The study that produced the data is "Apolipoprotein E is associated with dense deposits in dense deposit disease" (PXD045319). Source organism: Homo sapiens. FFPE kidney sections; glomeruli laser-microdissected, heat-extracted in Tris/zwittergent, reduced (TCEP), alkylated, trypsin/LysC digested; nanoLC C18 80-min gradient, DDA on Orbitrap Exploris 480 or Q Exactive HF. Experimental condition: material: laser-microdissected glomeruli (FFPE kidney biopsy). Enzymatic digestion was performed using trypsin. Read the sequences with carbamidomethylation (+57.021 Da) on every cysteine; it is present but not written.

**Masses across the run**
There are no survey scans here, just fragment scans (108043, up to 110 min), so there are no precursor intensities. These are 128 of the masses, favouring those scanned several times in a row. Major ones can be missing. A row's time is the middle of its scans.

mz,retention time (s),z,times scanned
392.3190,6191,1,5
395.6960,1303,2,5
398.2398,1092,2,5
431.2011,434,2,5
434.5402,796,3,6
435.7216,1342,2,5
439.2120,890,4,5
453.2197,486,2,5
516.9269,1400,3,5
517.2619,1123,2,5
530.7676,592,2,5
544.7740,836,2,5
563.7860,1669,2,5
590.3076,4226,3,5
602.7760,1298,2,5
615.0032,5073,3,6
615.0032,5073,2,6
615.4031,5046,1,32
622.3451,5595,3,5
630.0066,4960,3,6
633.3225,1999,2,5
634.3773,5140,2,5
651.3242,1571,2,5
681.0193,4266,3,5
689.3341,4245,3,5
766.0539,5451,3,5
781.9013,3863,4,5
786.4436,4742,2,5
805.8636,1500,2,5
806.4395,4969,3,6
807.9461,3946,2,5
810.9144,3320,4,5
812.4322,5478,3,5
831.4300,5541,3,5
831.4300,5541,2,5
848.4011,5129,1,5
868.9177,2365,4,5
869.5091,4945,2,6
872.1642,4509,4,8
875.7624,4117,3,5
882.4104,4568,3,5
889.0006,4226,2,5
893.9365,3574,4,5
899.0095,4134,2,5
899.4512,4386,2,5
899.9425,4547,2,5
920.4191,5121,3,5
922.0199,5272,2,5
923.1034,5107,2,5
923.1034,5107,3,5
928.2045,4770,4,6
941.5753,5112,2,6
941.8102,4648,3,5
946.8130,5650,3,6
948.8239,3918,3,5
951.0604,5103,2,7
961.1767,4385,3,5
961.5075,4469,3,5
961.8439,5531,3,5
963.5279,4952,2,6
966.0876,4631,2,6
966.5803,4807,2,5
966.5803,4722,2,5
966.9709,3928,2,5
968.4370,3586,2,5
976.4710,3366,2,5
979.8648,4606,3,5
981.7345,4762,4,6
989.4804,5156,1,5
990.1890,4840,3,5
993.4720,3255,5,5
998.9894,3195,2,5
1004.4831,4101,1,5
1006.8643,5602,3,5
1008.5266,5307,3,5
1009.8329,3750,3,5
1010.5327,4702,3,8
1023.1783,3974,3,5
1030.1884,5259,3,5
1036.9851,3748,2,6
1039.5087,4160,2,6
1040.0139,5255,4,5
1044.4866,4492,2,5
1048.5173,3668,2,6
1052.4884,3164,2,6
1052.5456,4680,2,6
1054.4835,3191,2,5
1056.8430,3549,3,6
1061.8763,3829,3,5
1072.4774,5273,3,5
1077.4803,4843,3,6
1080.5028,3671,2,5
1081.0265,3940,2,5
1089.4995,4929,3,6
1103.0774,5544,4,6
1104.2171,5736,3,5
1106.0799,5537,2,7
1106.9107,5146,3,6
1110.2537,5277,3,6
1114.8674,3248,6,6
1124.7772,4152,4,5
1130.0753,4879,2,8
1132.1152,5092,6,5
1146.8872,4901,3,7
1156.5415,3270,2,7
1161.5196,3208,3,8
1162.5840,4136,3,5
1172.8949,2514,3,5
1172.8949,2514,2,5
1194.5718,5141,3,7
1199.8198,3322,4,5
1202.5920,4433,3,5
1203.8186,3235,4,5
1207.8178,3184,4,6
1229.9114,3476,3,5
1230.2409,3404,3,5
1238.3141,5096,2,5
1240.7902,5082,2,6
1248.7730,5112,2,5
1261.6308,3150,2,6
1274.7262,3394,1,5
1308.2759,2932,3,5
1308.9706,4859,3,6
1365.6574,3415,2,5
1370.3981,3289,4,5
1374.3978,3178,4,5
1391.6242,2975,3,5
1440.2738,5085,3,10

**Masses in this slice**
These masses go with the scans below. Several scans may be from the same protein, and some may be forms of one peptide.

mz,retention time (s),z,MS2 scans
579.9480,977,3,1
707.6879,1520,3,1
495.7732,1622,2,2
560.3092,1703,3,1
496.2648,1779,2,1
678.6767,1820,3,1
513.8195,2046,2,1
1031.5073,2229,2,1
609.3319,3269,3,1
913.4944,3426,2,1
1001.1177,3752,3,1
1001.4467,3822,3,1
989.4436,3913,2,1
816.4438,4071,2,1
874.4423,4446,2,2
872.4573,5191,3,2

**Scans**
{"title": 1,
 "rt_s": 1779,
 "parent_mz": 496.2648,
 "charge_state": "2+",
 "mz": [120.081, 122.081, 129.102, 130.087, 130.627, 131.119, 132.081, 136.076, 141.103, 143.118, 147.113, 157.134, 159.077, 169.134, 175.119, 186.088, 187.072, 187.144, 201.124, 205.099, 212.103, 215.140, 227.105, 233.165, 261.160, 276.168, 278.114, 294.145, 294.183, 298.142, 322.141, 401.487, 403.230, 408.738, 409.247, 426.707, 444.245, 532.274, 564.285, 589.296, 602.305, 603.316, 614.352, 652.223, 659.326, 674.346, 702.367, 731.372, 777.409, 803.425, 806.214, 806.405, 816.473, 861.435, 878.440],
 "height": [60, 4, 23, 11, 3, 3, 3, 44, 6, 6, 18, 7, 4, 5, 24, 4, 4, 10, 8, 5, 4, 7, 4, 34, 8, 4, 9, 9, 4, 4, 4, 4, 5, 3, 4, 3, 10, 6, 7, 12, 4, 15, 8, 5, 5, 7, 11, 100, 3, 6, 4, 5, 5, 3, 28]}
Assignment: LFGAAEVQ(deam)R (98%)
From: Spectrin alpha chain, non-erythrocytic 1 (SPTAN1, Q13813)
Assignments:
mz,ion
175.119,y1
403.230,y3
532.274,y4
603.316,y5
674.346,y6
731.372,y7
878.440,y8
261.160,b2
589.296,b6
233.165,a2
205.099,internal FG
120.081,imm F

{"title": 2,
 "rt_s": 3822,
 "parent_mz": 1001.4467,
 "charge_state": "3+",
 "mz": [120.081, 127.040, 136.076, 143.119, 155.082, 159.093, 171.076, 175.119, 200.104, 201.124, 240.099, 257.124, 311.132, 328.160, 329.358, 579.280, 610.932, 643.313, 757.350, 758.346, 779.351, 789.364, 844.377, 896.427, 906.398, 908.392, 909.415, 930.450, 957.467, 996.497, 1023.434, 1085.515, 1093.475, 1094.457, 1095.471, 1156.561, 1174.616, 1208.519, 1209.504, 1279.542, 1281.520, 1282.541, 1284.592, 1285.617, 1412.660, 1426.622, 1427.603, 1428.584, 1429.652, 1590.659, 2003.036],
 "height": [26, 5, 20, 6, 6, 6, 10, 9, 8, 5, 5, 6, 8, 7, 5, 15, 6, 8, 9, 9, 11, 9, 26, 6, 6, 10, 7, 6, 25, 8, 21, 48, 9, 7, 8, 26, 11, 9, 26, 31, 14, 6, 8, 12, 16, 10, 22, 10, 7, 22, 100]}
Assignment: RQDLEDSLQAQQYFADAN(deam)EAESWMR (60%) or RQDLEDSLQAQ(deam)QYFADANEAESWMR (25%) or something else (15%)
These differ only in where the modification sits.
From: Spectrin alpha chain, non-erythrocytic 1 (SPTAN1, Q13813)
Assignments, taking the likeliest candidate:
mz,ion
175.119,y1
579.280,y4
779.351,y6
908.392,y7
1023.434,y8
1094.457,y9
1209.504,y10
1427.603,y12
1590.659,y13
757.350,b6
844.377,b7
957.467,b8
1085.515,b9
1156.561,b10
1284.592,b11
1412.660,b12
200.104,internal QA
201.124,internal SL
257.124,internal QQ
328.160,internal QAQ
120.081,imm F
136.076,imm Y
159.093,imm W

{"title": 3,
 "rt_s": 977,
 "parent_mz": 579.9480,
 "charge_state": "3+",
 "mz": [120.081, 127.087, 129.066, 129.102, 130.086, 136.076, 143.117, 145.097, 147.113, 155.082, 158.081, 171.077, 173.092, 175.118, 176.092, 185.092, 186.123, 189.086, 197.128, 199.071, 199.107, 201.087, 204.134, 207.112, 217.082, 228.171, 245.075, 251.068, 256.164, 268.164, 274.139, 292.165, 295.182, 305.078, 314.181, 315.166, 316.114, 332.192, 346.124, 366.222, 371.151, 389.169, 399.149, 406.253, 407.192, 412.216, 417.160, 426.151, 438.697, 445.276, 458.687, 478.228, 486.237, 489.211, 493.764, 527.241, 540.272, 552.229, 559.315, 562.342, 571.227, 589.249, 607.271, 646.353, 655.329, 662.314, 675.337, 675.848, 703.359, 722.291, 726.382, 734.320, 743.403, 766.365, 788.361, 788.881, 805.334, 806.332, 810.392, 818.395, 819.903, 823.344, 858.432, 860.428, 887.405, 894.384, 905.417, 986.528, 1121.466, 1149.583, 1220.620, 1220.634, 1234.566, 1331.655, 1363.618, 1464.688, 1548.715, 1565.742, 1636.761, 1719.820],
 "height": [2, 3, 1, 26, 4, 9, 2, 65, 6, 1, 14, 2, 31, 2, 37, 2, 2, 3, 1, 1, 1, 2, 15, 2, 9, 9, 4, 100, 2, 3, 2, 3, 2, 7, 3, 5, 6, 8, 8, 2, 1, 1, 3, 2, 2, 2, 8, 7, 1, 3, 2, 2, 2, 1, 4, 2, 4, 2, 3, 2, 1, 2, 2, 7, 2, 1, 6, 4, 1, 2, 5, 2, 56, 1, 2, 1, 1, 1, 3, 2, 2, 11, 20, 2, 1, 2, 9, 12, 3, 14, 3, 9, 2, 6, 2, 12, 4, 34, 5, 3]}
Assignment: TATDEAYKDPSNLQGK (99%)
From: Spectrin alpha chain, non-erythrocytic 1 (SPTAN1, Q13813)
Assignments:
mz,ion
147.113,y1
204.134,y2
332.192,y3
445.276,y4
559.315,y5
646.353,y6
743.403,y7
858.432,y8
986.528,y9
493.764,y9^2
1149.583,y10
1220.634,y11
675.337,y12^2
1464.688,y13
1565.742,y14
1636.761,y15
173.092,b2
274.139,b3
389.169,b4
589.249,b6
129.102,y1-H2O
130.086,y1-NH3
186.123,y2-H2O
314.181,y3-H2O
315.166,y3-NH3
726.382,y7-NH3
1331.655,y12-H2O
1548.715,y14-NH3
810.392,y15-NH3^2
155.082,b2-H2O
371.151,b4-H2O
571.227,b6-H2O
489.211,b9-H2O^2
145.097,a2
185.092,internal PS
189.086,internal TD-CO
199.071,internal TD-H2O
201.087,internal EA
217.082,internal TD
245.075,internal DE
292.165,internal YK
316.114,internal DEA
346.124,internal TDE
407.192,internal YKD
412.216,internal PSNL
417.160,internal ATDE
478.228,internal AYKD
136.076,imm Y

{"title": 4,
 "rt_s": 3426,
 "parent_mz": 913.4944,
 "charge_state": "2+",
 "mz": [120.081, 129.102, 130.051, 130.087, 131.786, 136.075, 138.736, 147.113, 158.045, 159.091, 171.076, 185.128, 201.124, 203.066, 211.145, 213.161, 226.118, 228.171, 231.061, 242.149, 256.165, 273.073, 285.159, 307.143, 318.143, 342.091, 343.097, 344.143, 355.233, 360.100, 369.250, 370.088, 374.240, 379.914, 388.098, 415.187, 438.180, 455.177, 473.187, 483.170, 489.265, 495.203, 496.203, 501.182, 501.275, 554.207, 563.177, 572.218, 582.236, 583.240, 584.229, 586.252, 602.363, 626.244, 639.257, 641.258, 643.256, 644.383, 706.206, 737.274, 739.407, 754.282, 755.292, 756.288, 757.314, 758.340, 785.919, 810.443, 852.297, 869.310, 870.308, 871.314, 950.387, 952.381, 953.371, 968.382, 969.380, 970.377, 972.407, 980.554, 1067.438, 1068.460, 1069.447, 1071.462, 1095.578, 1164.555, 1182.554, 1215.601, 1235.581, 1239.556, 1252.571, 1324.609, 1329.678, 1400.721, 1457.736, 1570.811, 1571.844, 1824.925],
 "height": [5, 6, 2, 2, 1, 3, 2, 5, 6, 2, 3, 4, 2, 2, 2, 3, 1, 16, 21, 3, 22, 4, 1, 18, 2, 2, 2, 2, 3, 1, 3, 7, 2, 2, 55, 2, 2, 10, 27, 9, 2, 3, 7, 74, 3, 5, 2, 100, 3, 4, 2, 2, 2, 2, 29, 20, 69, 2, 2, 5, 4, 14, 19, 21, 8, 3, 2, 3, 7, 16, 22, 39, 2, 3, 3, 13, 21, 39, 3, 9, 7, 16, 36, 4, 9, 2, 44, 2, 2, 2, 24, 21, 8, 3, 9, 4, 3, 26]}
Assignment: IAANIYNKQSFTQSLK (25%) or IAAINYNKQSFTQSLK (15%) or RPPGFDRVRNAEIGNK (15%) or something else (45%)
From: Kinesin-like protein KIF13A (KIF13A, Q9H1H9), if the peptide is right
Assignments, taking the likeliest candidate:
mz,ion
147.113,y1
810.443,y7
1570.811,y13
785.919,y13^2
185.128,b2
256.165,b3
129.102,y1-H2O
130.087,y1-NH3
228.171,a3
120.081,imm F
136.075,imm Y

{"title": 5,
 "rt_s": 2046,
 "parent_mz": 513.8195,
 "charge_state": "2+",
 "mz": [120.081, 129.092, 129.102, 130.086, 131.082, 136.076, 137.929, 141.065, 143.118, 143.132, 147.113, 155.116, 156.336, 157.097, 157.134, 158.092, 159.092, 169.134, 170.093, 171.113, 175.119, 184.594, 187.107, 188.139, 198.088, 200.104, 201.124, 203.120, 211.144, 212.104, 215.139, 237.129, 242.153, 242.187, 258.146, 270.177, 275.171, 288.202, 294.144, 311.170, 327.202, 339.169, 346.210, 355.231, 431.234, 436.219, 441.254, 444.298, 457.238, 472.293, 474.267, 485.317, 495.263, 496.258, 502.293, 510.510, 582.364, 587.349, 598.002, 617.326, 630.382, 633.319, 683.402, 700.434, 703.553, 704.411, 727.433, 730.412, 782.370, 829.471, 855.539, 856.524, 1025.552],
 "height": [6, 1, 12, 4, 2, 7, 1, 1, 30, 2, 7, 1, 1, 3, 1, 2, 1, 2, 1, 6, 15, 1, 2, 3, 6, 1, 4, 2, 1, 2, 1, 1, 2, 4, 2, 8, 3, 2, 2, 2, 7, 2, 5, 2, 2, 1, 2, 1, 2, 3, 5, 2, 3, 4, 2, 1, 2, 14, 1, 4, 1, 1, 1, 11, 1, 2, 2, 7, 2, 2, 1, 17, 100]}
Assignment: GIK(fo)LLQAQK (90%)
From: Spectrin alpha chain, non-erythrocytic 1 (SPTAN1, Q13813)
Assignments:
mz,ion
147.113,y1
275.171,y2
346.210,y3
474.267,y4
587.349,y5
700.434,y6
856.524,y7
171.113,b2
327.202,b3
129.102,y1-H2O
130.086,y1-NH3
258.146,y2-NH3
457.238,y4-NH3
683.402,y6-NH3
143.118,a2
355.231,internal LLQ

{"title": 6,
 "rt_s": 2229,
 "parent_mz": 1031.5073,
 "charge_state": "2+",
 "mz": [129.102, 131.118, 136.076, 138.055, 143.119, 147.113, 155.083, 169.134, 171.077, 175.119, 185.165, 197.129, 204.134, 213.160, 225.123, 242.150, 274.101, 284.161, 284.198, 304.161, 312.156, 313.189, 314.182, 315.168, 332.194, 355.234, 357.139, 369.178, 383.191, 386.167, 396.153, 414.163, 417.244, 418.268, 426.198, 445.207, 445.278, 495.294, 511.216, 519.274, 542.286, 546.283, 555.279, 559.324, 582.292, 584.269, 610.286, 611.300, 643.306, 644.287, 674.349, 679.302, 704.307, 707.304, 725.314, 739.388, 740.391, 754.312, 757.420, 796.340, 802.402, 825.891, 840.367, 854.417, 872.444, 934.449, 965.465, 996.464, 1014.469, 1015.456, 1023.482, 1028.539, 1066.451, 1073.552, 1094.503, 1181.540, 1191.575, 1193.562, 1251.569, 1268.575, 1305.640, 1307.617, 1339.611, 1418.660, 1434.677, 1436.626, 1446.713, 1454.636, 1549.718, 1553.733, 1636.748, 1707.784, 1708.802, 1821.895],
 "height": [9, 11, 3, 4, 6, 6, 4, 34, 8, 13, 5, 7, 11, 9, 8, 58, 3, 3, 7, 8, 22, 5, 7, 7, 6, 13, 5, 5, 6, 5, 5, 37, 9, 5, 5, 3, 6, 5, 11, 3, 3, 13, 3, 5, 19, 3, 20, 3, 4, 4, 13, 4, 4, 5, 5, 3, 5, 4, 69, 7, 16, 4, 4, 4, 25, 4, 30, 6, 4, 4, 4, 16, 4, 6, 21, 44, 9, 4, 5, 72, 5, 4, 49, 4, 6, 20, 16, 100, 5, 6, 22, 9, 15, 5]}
Assignment: LQIASDENYK(fo)DPTNLQGK (90%)
From: Spectrin alpha chain, non-erythrocytic 1 (SPTAN1, Q13813)
Assignments:
mz,ion
147.113,y1
204.134,y2
332.194,y3
445.278,y4
559.324,y5
757.420,y7
872.444,y8
1028.539,y9
1305.640,y11
1434.677,y12
1549.718,y13
1636.748,y14
1707.784,y15
242.150,b2
355.234,b3
129.102,y1-H2O
314.182,y3-H2O
315.168,y3-NH3
542.286,y5-NH3
740.391,y7-NH3
225.123,b2-NH3
495.294,b5-H2O
611.300,b6-NH3
274.101,internal ASD
313.189,internal QIA
369.178,internal K(fo)DP
136.076,imm Y
1708.802,y15 M+1

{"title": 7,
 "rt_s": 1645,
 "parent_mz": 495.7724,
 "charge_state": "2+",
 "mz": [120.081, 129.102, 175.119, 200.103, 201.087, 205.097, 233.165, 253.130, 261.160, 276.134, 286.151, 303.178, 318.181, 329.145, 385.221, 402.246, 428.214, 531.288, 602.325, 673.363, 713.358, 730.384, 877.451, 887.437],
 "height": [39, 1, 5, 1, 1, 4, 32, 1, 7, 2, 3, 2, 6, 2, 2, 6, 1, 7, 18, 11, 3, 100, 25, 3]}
Compared with scan 1, this peptide measures about 0.98 Da lighter. Recurring here: scan 1's b2 and y1. Shifted by that mass: that scan's y3 to 402.246, y4 to 531.288, y5 to 602.325, y6 to 673.363, y7 to 730.384.
Assignment: LFGAAEVQR (99%)
From: Spectrin alpha chain, non-erythrocytic 1 (SPTAN1, Q13813)
Assignments:
mz,ion
175.119,y1
303.178,y2
402.246,y3
531.288,y4
602.325,y5
673.363,y6
730.384,y7
877.451,y8
261.160,b2
318.181,b3
286.151,y2-NH3
385.221,y3-NH3
713.358,y7-NH3
233.165,a2
200.103,internal GAA
201.087,internal AE
205.097,internal FG
276.134,internal FGA
329.145,internal GAAE
428.214,internal AEVQ
120.081,imm F

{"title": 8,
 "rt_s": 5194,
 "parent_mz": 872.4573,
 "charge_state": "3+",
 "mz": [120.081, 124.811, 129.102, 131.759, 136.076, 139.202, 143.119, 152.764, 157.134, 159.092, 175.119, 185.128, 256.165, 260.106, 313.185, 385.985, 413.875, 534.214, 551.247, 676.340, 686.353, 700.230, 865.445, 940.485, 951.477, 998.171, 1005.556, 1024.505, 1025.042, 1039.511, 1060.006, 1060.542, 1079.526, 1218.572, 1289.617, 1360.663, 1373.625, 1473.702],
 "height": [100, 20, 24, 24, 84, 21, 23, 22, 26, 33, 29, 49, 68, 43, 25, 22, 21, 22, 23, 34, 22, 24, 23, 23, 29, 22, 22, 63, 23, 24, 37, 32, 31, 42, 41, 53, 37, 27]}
Assignment: IAALQAFADQLIAAGHYAK(fo)GDISSR (15%) or IAALQAFADQLIAAGHYAKGDIS(fo)SR (5%) or IAALQAFADQLIAAGHYAKGDISS(fo)R (5%) or something else (75%)
These differ only in where the modification sits.
From: Spectrin alpha chain, non-erythrocytic 1 (SPTAN1, Q13813), if the peptide is right
Assignments, taking the likeliest candidate:
mz,ion
175.119,y1
1024.505,y9
1218.572,y11
1289.617,y12
1360.663,y13
185.128,b2
256.165,b3
157.134,a2
313.185,internal ALQ
120.081,imm F
136.076,imm Y

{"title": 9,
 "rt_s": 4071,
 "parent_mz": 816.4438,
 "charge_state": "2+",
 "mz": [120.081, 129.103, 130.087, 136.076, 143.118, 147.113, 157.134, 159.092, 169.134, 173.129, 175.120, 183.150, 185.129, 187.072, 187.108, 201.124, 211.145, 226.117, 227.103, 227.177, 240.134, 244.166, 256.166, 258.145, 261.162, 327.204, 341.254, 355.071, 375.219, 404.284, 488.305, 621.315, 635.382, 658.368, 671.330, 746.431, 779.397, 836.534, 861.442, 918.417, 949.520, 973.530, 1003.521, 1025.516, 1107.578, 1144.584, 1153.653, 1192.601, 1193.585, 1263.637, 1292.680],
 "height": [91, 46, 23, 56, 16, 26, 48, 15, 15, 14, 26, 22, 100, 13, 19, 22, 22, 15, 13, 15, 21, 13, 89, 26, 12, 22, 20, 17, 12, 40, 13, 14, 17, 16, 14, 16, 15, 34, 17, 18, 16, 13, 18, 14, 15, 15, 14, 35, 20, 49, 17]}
Assignment: LAALADQWQFLVQ(deam)K (98%)
From: Spectrin alpha chain, non-erythrocytic 1 (SPTAN1, Q13813)
Assignments:
mz,ion
147.113,y1
375.219,y3
488.305,y4
635.382,y5
949.520,y7
1192.601,y9
1263.637,y10
185.129,b2
256.166,b3
1144.584,b10
129.103,y1-H2O
130.087,y1-NH3
258.145,y2-H2O
157.134,a2
187.072,internal AD
261.162,internal FL
327.204,internal AALA
120.081,imm F
159.092,imm W

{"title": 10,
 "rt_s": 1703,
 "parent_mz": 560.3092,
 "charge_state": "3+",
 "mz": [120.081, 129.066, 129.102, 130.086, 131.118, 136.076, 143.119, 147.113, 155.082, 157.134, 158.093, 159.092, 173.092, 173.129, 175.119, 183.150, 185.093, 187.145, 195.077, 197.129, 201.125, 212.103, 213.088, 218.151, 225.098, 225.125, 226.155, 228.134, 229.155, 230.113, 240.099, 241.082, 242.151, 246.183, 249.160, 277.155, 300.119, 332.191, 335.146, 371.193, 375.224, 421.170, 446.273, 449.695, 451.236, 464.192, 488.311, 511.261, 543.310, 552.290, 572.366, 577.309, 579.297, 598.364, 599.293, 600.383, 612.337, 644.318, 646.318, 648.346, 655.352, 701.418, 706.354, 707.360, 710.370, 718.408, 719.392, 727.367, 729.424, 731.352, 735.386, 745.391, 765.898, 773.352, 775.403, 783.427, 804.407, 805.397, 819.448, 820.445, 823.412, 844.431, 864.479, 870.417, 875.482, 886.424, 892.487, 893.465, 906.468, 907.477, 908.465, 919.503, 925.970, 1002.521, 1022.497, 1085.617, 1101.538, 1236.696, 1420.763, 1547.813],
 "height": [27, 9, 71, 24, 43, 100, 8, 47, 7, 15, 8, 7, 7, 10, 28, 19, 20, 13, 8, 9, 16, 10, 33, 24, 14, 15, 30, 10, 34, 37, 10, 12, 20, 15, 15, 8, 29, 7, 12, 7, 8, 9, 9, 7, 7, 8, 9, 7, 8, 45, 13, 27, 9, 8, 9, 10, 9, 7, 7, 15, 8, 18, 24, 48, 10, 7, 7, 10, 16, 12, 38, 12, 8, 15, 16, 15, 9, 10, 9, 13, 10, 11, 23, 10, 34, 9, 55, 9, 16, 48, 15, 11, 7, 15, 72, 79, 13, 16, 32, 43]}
Assignment: LQQSHPLSATQIQ(deam)VK (98%)
From: Spectrin alpha chain, non-erythrocytic 1 (SPTAN1, Q13813)
Assignments:
mz,ion
147.113,y1
246.183,y2
375.224,y3
488.311,y4
875.482,y8
1085.617,y10
543.310,y10^2
655.352,y12^2
719.392,y13^2
783.427,y14^2
242.151,b2
129.102,y1-H2O
130.086,y1-NH3
229.155,y2-NH3
1420.763,y13-NH3
710.370,y13-H2O^2
1547.813,y14-H2O
225.125,b2-NH3
371.193,internal QIQ(deam)

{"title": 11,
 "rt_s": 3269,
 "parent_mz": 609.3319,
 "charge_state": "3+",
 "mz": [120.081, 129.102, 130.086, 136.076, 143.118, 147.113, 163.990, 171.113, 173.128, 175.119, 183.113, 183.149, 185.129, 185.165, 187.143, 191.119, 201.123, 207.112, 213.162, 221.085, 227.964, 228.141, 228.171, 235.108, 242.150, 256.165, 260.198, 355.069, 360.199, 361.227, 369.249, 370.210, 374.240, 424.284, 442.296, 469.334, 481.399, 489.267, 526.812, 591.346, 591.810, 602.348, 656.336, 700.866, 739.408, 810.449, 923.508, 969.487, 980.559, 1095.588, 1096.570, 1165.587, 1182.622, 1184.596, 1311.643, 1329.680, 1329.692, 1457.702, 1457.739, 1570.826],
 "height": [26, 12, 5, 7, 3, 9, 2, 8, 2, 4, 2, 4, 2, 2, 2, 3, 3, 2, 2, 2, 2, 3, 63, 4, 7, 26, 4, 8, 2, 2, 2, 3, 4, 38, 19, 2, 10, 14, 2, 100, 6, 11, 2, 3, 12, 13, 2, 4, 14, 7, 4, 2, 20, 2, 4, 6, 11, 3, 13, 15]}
Assignment: IAANIYNKQSFTQSLK (90%)
From: Kinesin-like protein KIF13A (KIF13A, Q9H1H9)
Assignments:
mz,ion
147.113,y1
260.198,y2
1570.826,y13
185.129,b2
256.165,b3
370.210,b4
129.102,y1-H2O
130.086,y1-NH3
228.171,a3
120.081,imm F
136.076,imm Y

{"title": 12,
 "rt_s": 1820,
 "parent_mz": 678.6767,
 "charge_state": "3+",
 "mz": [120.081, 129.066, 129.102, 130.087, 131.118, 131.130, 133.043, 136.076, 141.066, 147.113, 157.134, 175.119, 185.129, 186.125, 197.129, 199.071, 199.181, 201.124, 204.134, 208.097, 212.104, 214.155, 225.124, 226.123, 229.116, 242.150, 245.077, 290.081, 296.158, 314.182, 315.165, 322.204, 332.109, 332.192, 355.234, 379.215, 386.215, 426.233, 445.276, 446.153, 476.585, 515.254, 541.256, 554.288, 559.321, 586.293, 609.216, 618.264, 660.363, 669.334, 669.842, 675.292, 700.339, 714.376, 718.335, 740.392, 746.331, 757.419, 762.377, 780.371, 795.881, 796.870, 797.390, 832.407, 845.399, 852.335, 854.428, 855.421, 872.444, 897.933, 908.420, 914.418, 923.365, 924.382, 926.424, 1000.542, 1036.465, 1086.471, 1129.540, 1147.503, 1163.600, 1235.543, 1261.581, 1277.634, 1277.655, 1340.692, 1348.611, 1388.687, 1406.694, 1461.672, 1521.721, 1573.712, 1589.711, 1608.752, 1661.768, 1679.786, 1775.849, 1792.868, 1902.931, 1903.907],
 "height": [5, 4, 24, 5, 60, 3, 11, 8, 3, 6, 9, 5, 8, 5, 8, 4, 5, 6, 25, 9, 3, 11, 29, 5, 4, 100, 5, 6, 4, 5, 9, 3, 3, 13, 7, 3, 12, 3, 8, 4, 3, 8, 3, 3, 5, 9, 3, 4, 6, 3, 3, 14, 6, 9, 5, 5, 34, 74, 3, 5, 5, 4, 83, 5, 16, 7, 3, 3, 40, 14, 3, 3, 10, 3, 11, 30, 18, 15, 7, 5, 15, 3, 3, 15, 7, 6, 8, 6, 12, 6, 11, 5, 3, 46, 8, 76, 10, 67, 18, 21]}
Against scan 6, the neutral mass is about 27.99 Da lighter. Shared peaks include scan 6's b3, y1, y2, y3, y4, y5, y7 and y8. Moved by the same mass: that scan's y9 to 1000.542, y11 to 1277.655, y12 to 1406.694, y13 to 1521.721, y14 to 1608.752.
Assignment: LQIASDENYKDPTNLQGK (99%)
From: Spectrin alpha chain, non-erythrocytic 1 (SPTAN1, Q13813)
Assignments:
mz,ion
147.113,y1
204.134,y2
332.192,y3
445.276,y4
559.321,y5
660.363,y6
757.419,y7
379.215,y7^2
872.444,y8
1000.542,y9
1163.600,y10
1277.655,y11
1406.694,y12
1521.721,y13
1608.752,y14
1679.786,y15
1792.868,y16
242.150,b2
355.234,b3
129.102,y1-H2O
130.087,y1-NH3
186.125,y2-H2O
314.182,y3-H2O
315.165,y3-NH3
740.392,y7-NH3
854.428,y8-H2O
855.421,y8-NH3
1388.687,y12-H2O
795.881,y14-H2O^2
1661.768,y15-H2O
1775.849,y16-NH3
1902.931,y17-H2O
1903.907,y17-NH3
225.124,b2-NH3
214.155,a2
157.134,internal IA-CO
185.129,internal IA
245.077,internal DE
332.109,internal SDE
426.233,internal PTNL
446.153,internal SDEN
136.076,imm Y

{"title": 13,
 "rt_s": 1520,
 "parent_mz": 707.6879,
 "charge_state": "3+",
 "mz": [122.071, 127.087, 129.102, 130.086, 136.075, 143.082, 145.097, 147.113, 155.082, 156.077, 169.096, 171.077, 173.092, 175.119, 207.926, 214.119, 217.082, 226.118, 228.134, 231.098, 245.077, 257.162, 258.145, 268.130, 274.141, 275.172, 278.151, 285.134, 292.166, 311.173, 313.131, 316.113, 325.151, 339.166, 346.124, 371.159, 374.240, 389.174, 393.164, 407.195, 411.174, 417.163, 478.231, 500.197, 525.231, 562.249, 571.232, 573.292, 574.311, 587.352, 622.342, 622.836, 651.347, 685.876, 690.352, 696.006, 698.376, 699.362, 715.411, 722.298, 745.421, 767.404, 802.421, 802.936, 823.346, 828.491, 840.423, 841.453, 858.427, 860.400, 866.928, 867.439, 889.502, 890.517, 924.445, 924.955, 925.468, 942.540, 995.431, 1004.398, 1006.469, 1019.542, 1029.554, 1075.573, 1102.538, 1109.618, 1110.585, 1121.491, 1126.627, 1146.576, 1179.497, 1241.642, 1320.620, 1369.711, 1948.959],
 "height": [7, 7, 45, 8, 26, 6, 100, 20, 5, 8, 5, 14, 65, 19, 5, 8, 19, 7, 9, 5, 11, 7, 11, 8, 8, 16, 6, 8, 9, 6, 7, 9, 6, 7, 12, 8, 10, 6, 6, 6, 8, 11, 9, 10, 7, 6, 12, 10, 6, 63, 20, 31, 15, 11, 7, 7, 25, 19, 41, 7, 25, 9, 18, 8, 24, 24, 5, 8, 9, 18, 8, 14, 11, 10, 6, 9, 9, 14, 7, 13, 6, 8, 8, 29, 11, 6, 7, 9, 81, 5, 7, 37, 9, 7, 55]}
Compared with scan 3, the neutral mass is about 383.22 Da heavier. Shared peaks include scan 3's b2, b3, b4 and y1. Shifted by that mass: that scan's y2 to 587.352 (y5 here), y3 to 715.411 (y6 here), y4 to 828.491 (y7 here), y5 to 942.540 (y8 here), y6 to 1029.554 (y9 here).
Assignment: TATDEAYKDPSNLQGK(fo)VQK (90%)
From: Spectrin alpha chain, non-erythrocytic 1 (SPTAN1, Q13813)
Assignments:
mz,ion
147.113,y1
275.172,y2
374.240,y3
587.352,y5
715.411,y6
828.491,y7
942.540,y8
1029.554,y9
1126.627,y10
1241.642,y11
802.421,y14^2
924.445,y16^2
1948.959,y17
173.092,b2
274.141,b3
389.174,b4
995.431,b9
1179.497,b11
129.102,y1-H2O
130.086,y1-NH3
257.162,y2-H2O
258.145,y2-NH3
698.376,y6-NH3
858.427,y15-NH3^2
155.082,b2-H2O
371.159,b4-H2O
500.197,b5-H2O
571.232,b6-H2O
145.097,a2
214.119,internal GK(fo)
217.082,internal TD
228.134,internal NL
245.077,internal DE
292.166,internal YK
316.113,internal DEA
346.124,internal TDE
407.195,internal YKD
417.163,internal ATDE
478.231,internal AYKD
136.075,imm Y

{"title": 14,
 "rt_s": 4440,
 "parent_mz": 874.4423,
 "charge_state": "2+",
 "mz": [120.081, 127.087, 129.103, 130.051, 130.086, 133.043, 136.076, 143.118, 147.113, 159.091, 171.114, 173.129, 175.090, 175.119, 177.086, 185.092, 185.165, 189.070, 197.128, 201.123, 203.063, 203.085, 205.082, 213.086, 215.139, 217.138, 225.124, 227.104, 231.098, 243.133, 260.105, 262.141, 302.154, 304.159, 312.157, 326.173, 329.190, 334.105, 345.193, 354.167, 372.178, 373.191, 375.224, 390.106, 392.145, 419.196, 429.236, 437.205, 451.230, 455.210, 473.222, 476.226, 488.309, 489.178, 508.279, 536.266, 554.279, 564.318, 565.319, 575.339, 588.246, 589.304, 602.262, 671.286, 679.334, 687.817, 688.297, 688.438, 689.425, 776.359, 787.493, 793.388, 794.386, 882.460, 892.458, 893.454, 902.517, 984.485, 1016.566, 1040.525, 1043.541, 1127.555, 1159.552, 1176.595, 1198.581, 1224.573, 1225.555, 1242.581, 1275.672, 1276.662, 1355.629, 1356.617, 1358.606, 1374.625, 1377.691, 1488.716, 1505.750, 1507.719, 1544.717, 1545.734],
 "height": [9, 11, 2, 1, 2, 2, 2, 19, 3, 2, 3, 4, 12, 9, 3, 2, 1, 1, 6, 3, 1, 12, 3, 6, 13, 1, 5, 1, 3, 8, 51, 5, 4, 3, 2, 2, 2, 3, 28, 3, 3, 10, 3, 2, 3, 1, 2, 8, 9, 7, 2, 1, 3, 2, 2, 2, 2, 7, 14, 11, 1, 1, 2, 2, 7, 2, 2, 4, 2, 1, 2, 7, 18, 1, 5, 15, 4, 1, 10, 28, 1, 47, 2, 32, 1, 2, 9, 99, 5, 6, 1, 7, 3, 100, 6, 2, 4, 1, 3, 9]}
Assignment: ELETVCNDVLSLLDK (99%)
From: 14-3-3 protein eta (YWHAH, Q04917)
Assignments:
mz,ion
147.113,y1
262.141,y2
375.224,y3
488.309,y4
575.339,y5
787.493,y7
902.517,y8
1016.566,y9
1176.595,y10
1275.672,y11
1505.750,y13
243.133,b2
372.178,b3
473.222,b4
129.103,y1-H2O
130.086,y1-NH3
1159.552,y10-NH3
1488.716,y13-NH3
225.124,b2-H2O
354.167,b3-H2O
455.210,b4-H2O
554.279,b5-H2O
1242.581,b11-H2O
215.139,a2
390.106,internal CND
429.236,internal SLLD
489.178,internal VCND
133.043,imm C(cam)

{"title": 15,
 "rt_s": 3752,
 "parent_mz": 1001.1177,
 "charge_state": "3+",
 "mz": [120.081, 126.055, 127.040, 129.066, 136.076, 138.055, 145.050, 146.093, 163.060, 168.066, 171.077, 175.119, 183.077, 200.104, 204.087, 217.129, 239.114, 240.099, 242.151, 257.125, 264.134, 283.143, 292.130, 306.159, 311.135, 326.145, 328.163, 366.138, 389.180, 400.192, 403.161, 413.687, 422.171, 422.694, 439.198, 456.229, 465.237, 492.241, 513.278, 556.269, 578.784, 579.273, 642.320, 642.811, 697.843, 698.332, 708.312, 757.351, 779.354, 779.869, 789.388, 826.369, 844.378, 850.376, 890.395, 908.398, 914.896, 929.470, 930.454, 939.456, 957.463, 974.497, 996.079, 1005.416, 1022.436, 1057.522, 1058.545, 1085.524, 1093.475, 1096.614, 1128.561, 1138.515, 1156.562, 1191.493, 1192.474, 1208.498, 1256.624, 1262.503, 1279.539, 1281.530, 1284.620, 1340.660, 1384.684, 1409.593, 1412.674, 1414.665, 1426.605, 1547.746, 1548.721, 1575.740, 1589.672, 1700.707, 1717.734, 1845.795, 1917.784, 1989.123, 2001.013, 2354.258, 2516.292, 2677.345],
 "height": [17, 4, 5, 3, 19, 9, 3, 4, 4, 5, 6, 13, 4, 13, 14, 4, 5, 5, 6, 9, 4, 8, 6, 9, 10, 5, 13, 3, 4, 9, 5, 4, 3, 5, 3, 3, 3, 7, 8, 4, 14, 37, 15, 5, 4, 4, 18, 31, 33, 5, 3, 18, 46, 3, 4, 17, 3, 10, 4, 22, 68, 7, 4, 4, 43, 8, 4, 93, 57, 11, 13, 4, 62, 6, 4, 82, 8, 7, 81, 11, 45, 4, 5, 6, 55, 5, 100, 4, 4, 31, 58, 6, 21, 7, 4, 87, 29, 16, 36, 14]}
Assignment: RQDLEDSLQAQQYFADANEAESWMR (99%)
From: Spectrin alpha chain, non-erythrocytic 1 (SPTAN1, Q13813)
Assignments:
mz,ion
175.119,y1
306.159,y2
492.241,y3
579.273,y4
708.312,y5
779.354,y6
908.398,y7
1022.436,y8
1093.475,y9
1208.498,y10
1279.539,y11
1426.605,y12
1589.672,y13
1717.734,y14
1845.795,y15
400.192,b3
513.278,b4
642.320,b5
757.351,b6
844.378,b7
422.694,b7^2
957.463,b8
1085.524,b9
1156.562,b10
578.784,b10^2
1284.620,b11
642.811,b11^2
1412.674,b12
1575.740,b13
890.395,y7-H2O
1005.416,y8-NH3
1262.503,y11-NH3
1409.593,y12-NH3
1700.707,y14-NH3
850.376,y14-H2O^2
914.896,y15-NH3^2
826.369,b7-H2O
413.687,b7-H2O^2
939.456,b8-H2O
697.843,b12-H2O^2
698.332,b12-NH3^2
779.869,b13-NH3^2
1138.515,b20-H2O^2
929.470,a8
1057.522,a9
1128.561,a10
1256.624,a11
1384.684,a12
1547.746,a13
200.104,internal QA
242.151,internal LQ
257.125,internal QQ
264.134,internal QY-CO
292.130,internal QY
328.163,internal QAQ
403.161,internal ESW
439.198,internal QYF
120.081,imm F
136.076,imm Y

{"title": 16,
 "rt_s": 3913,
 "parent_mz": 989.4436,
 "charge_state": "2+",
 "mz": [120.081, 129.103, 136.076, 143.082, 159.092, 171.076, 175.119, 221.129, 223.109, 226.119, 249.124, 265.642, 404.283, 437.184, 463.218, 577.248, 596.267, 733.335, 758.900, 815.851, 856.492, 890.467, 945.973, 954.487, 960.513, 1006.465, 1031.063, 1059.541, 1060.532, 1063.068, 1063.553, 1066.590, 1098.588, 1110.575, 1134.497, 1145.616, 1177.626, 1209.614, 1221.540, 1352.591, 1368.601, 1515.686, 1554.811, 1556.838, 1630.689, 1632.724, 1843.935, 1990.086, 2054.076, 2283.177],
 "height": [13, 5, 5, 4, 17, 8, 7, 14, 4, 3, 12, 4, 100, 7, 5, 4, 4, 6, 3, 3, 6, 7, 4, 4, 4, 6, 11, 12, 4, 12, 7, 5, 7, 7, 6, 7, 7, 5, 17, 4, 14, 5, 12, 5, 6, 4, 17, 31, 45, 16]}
Assignment: TFVDFFSQCLHEEYR (99%)
From: Very-long-chain 3-oxoacyl-CoA reductase (HSD17B12, Q53GQ0)
Assignments:
mz,ion
175.119,y1
596.267,y4
1134.497,y8
1221.540,y9
1368.601,y10
1630.689,y12
815.851,y12^2
249.124,b2
463.218,b4
221.129,a2
120.081,imm F
136.076,imm Y

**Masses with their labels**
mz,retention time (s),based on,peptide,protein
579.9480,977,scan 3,TATDEAYKDPSNLQGK,SPTAN1
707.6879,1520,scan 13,TATDEAYKDPSNLQGK(fo)VQK,SPTAN1
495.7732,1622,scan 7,LFGAAEVQR,SPTAN1
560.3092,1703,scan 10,LQQSHPLSATQIQ(deam)VK,SPTAN1
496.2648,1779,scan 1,LFGAAEVQ(deam)R,SPTAN1
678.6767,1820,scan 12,LQIASDENYKDPTNLQGK,SPTAN1
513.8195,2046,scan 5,GIK(fo)LLQAQK,SPTAN1
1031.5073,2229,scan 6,LQIASDENYK(fo)DPTNLQGK,SPTAN1
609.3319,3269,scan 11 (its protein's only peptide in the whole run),IAANIYNKQSFTQSLK,KIF13A (rests on one peptide)
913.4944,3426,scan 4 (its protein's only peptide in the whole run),IAANIYNKQSFTQSLK (only a guess),"KIF13A, if the peptide is right (rests on one peptide)"
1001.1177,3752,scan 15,RQDLEDSLQAQQYFADANEAESWMR,SPTAN1
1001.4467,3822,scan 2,RQDLEDSLQAQQYFADAN(deam)EAESWMR (site uncertain),SPTAN1
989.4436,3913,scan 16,TFVDFFSQCLHEEYR,HSD17B12
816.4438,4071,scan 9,LAALADQWQFLVQ(deam)K,SPTAN1
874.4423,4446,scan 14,ELETVCNDVLSLLDK,YWHAH
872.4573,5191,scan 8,IAALQAFADQLIAAGHYAK(fo)GDISSR (only a guess),"SPTAN1, if the peptide is right"

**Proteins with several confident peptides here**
- Scans 1, 2, 3, 5, 6, 7, 9, 10, 12, 13 and 15: 8 peptides of Spectrin alpha chain, non-erythrocytic 1 (SPTAN1, Q13813). These scans cover residues 64-81, 142-150, 251-259, 321-335, 595-613, 883-907 and 1633-1646 of its 2472 residues. Scan 8 may belong here too.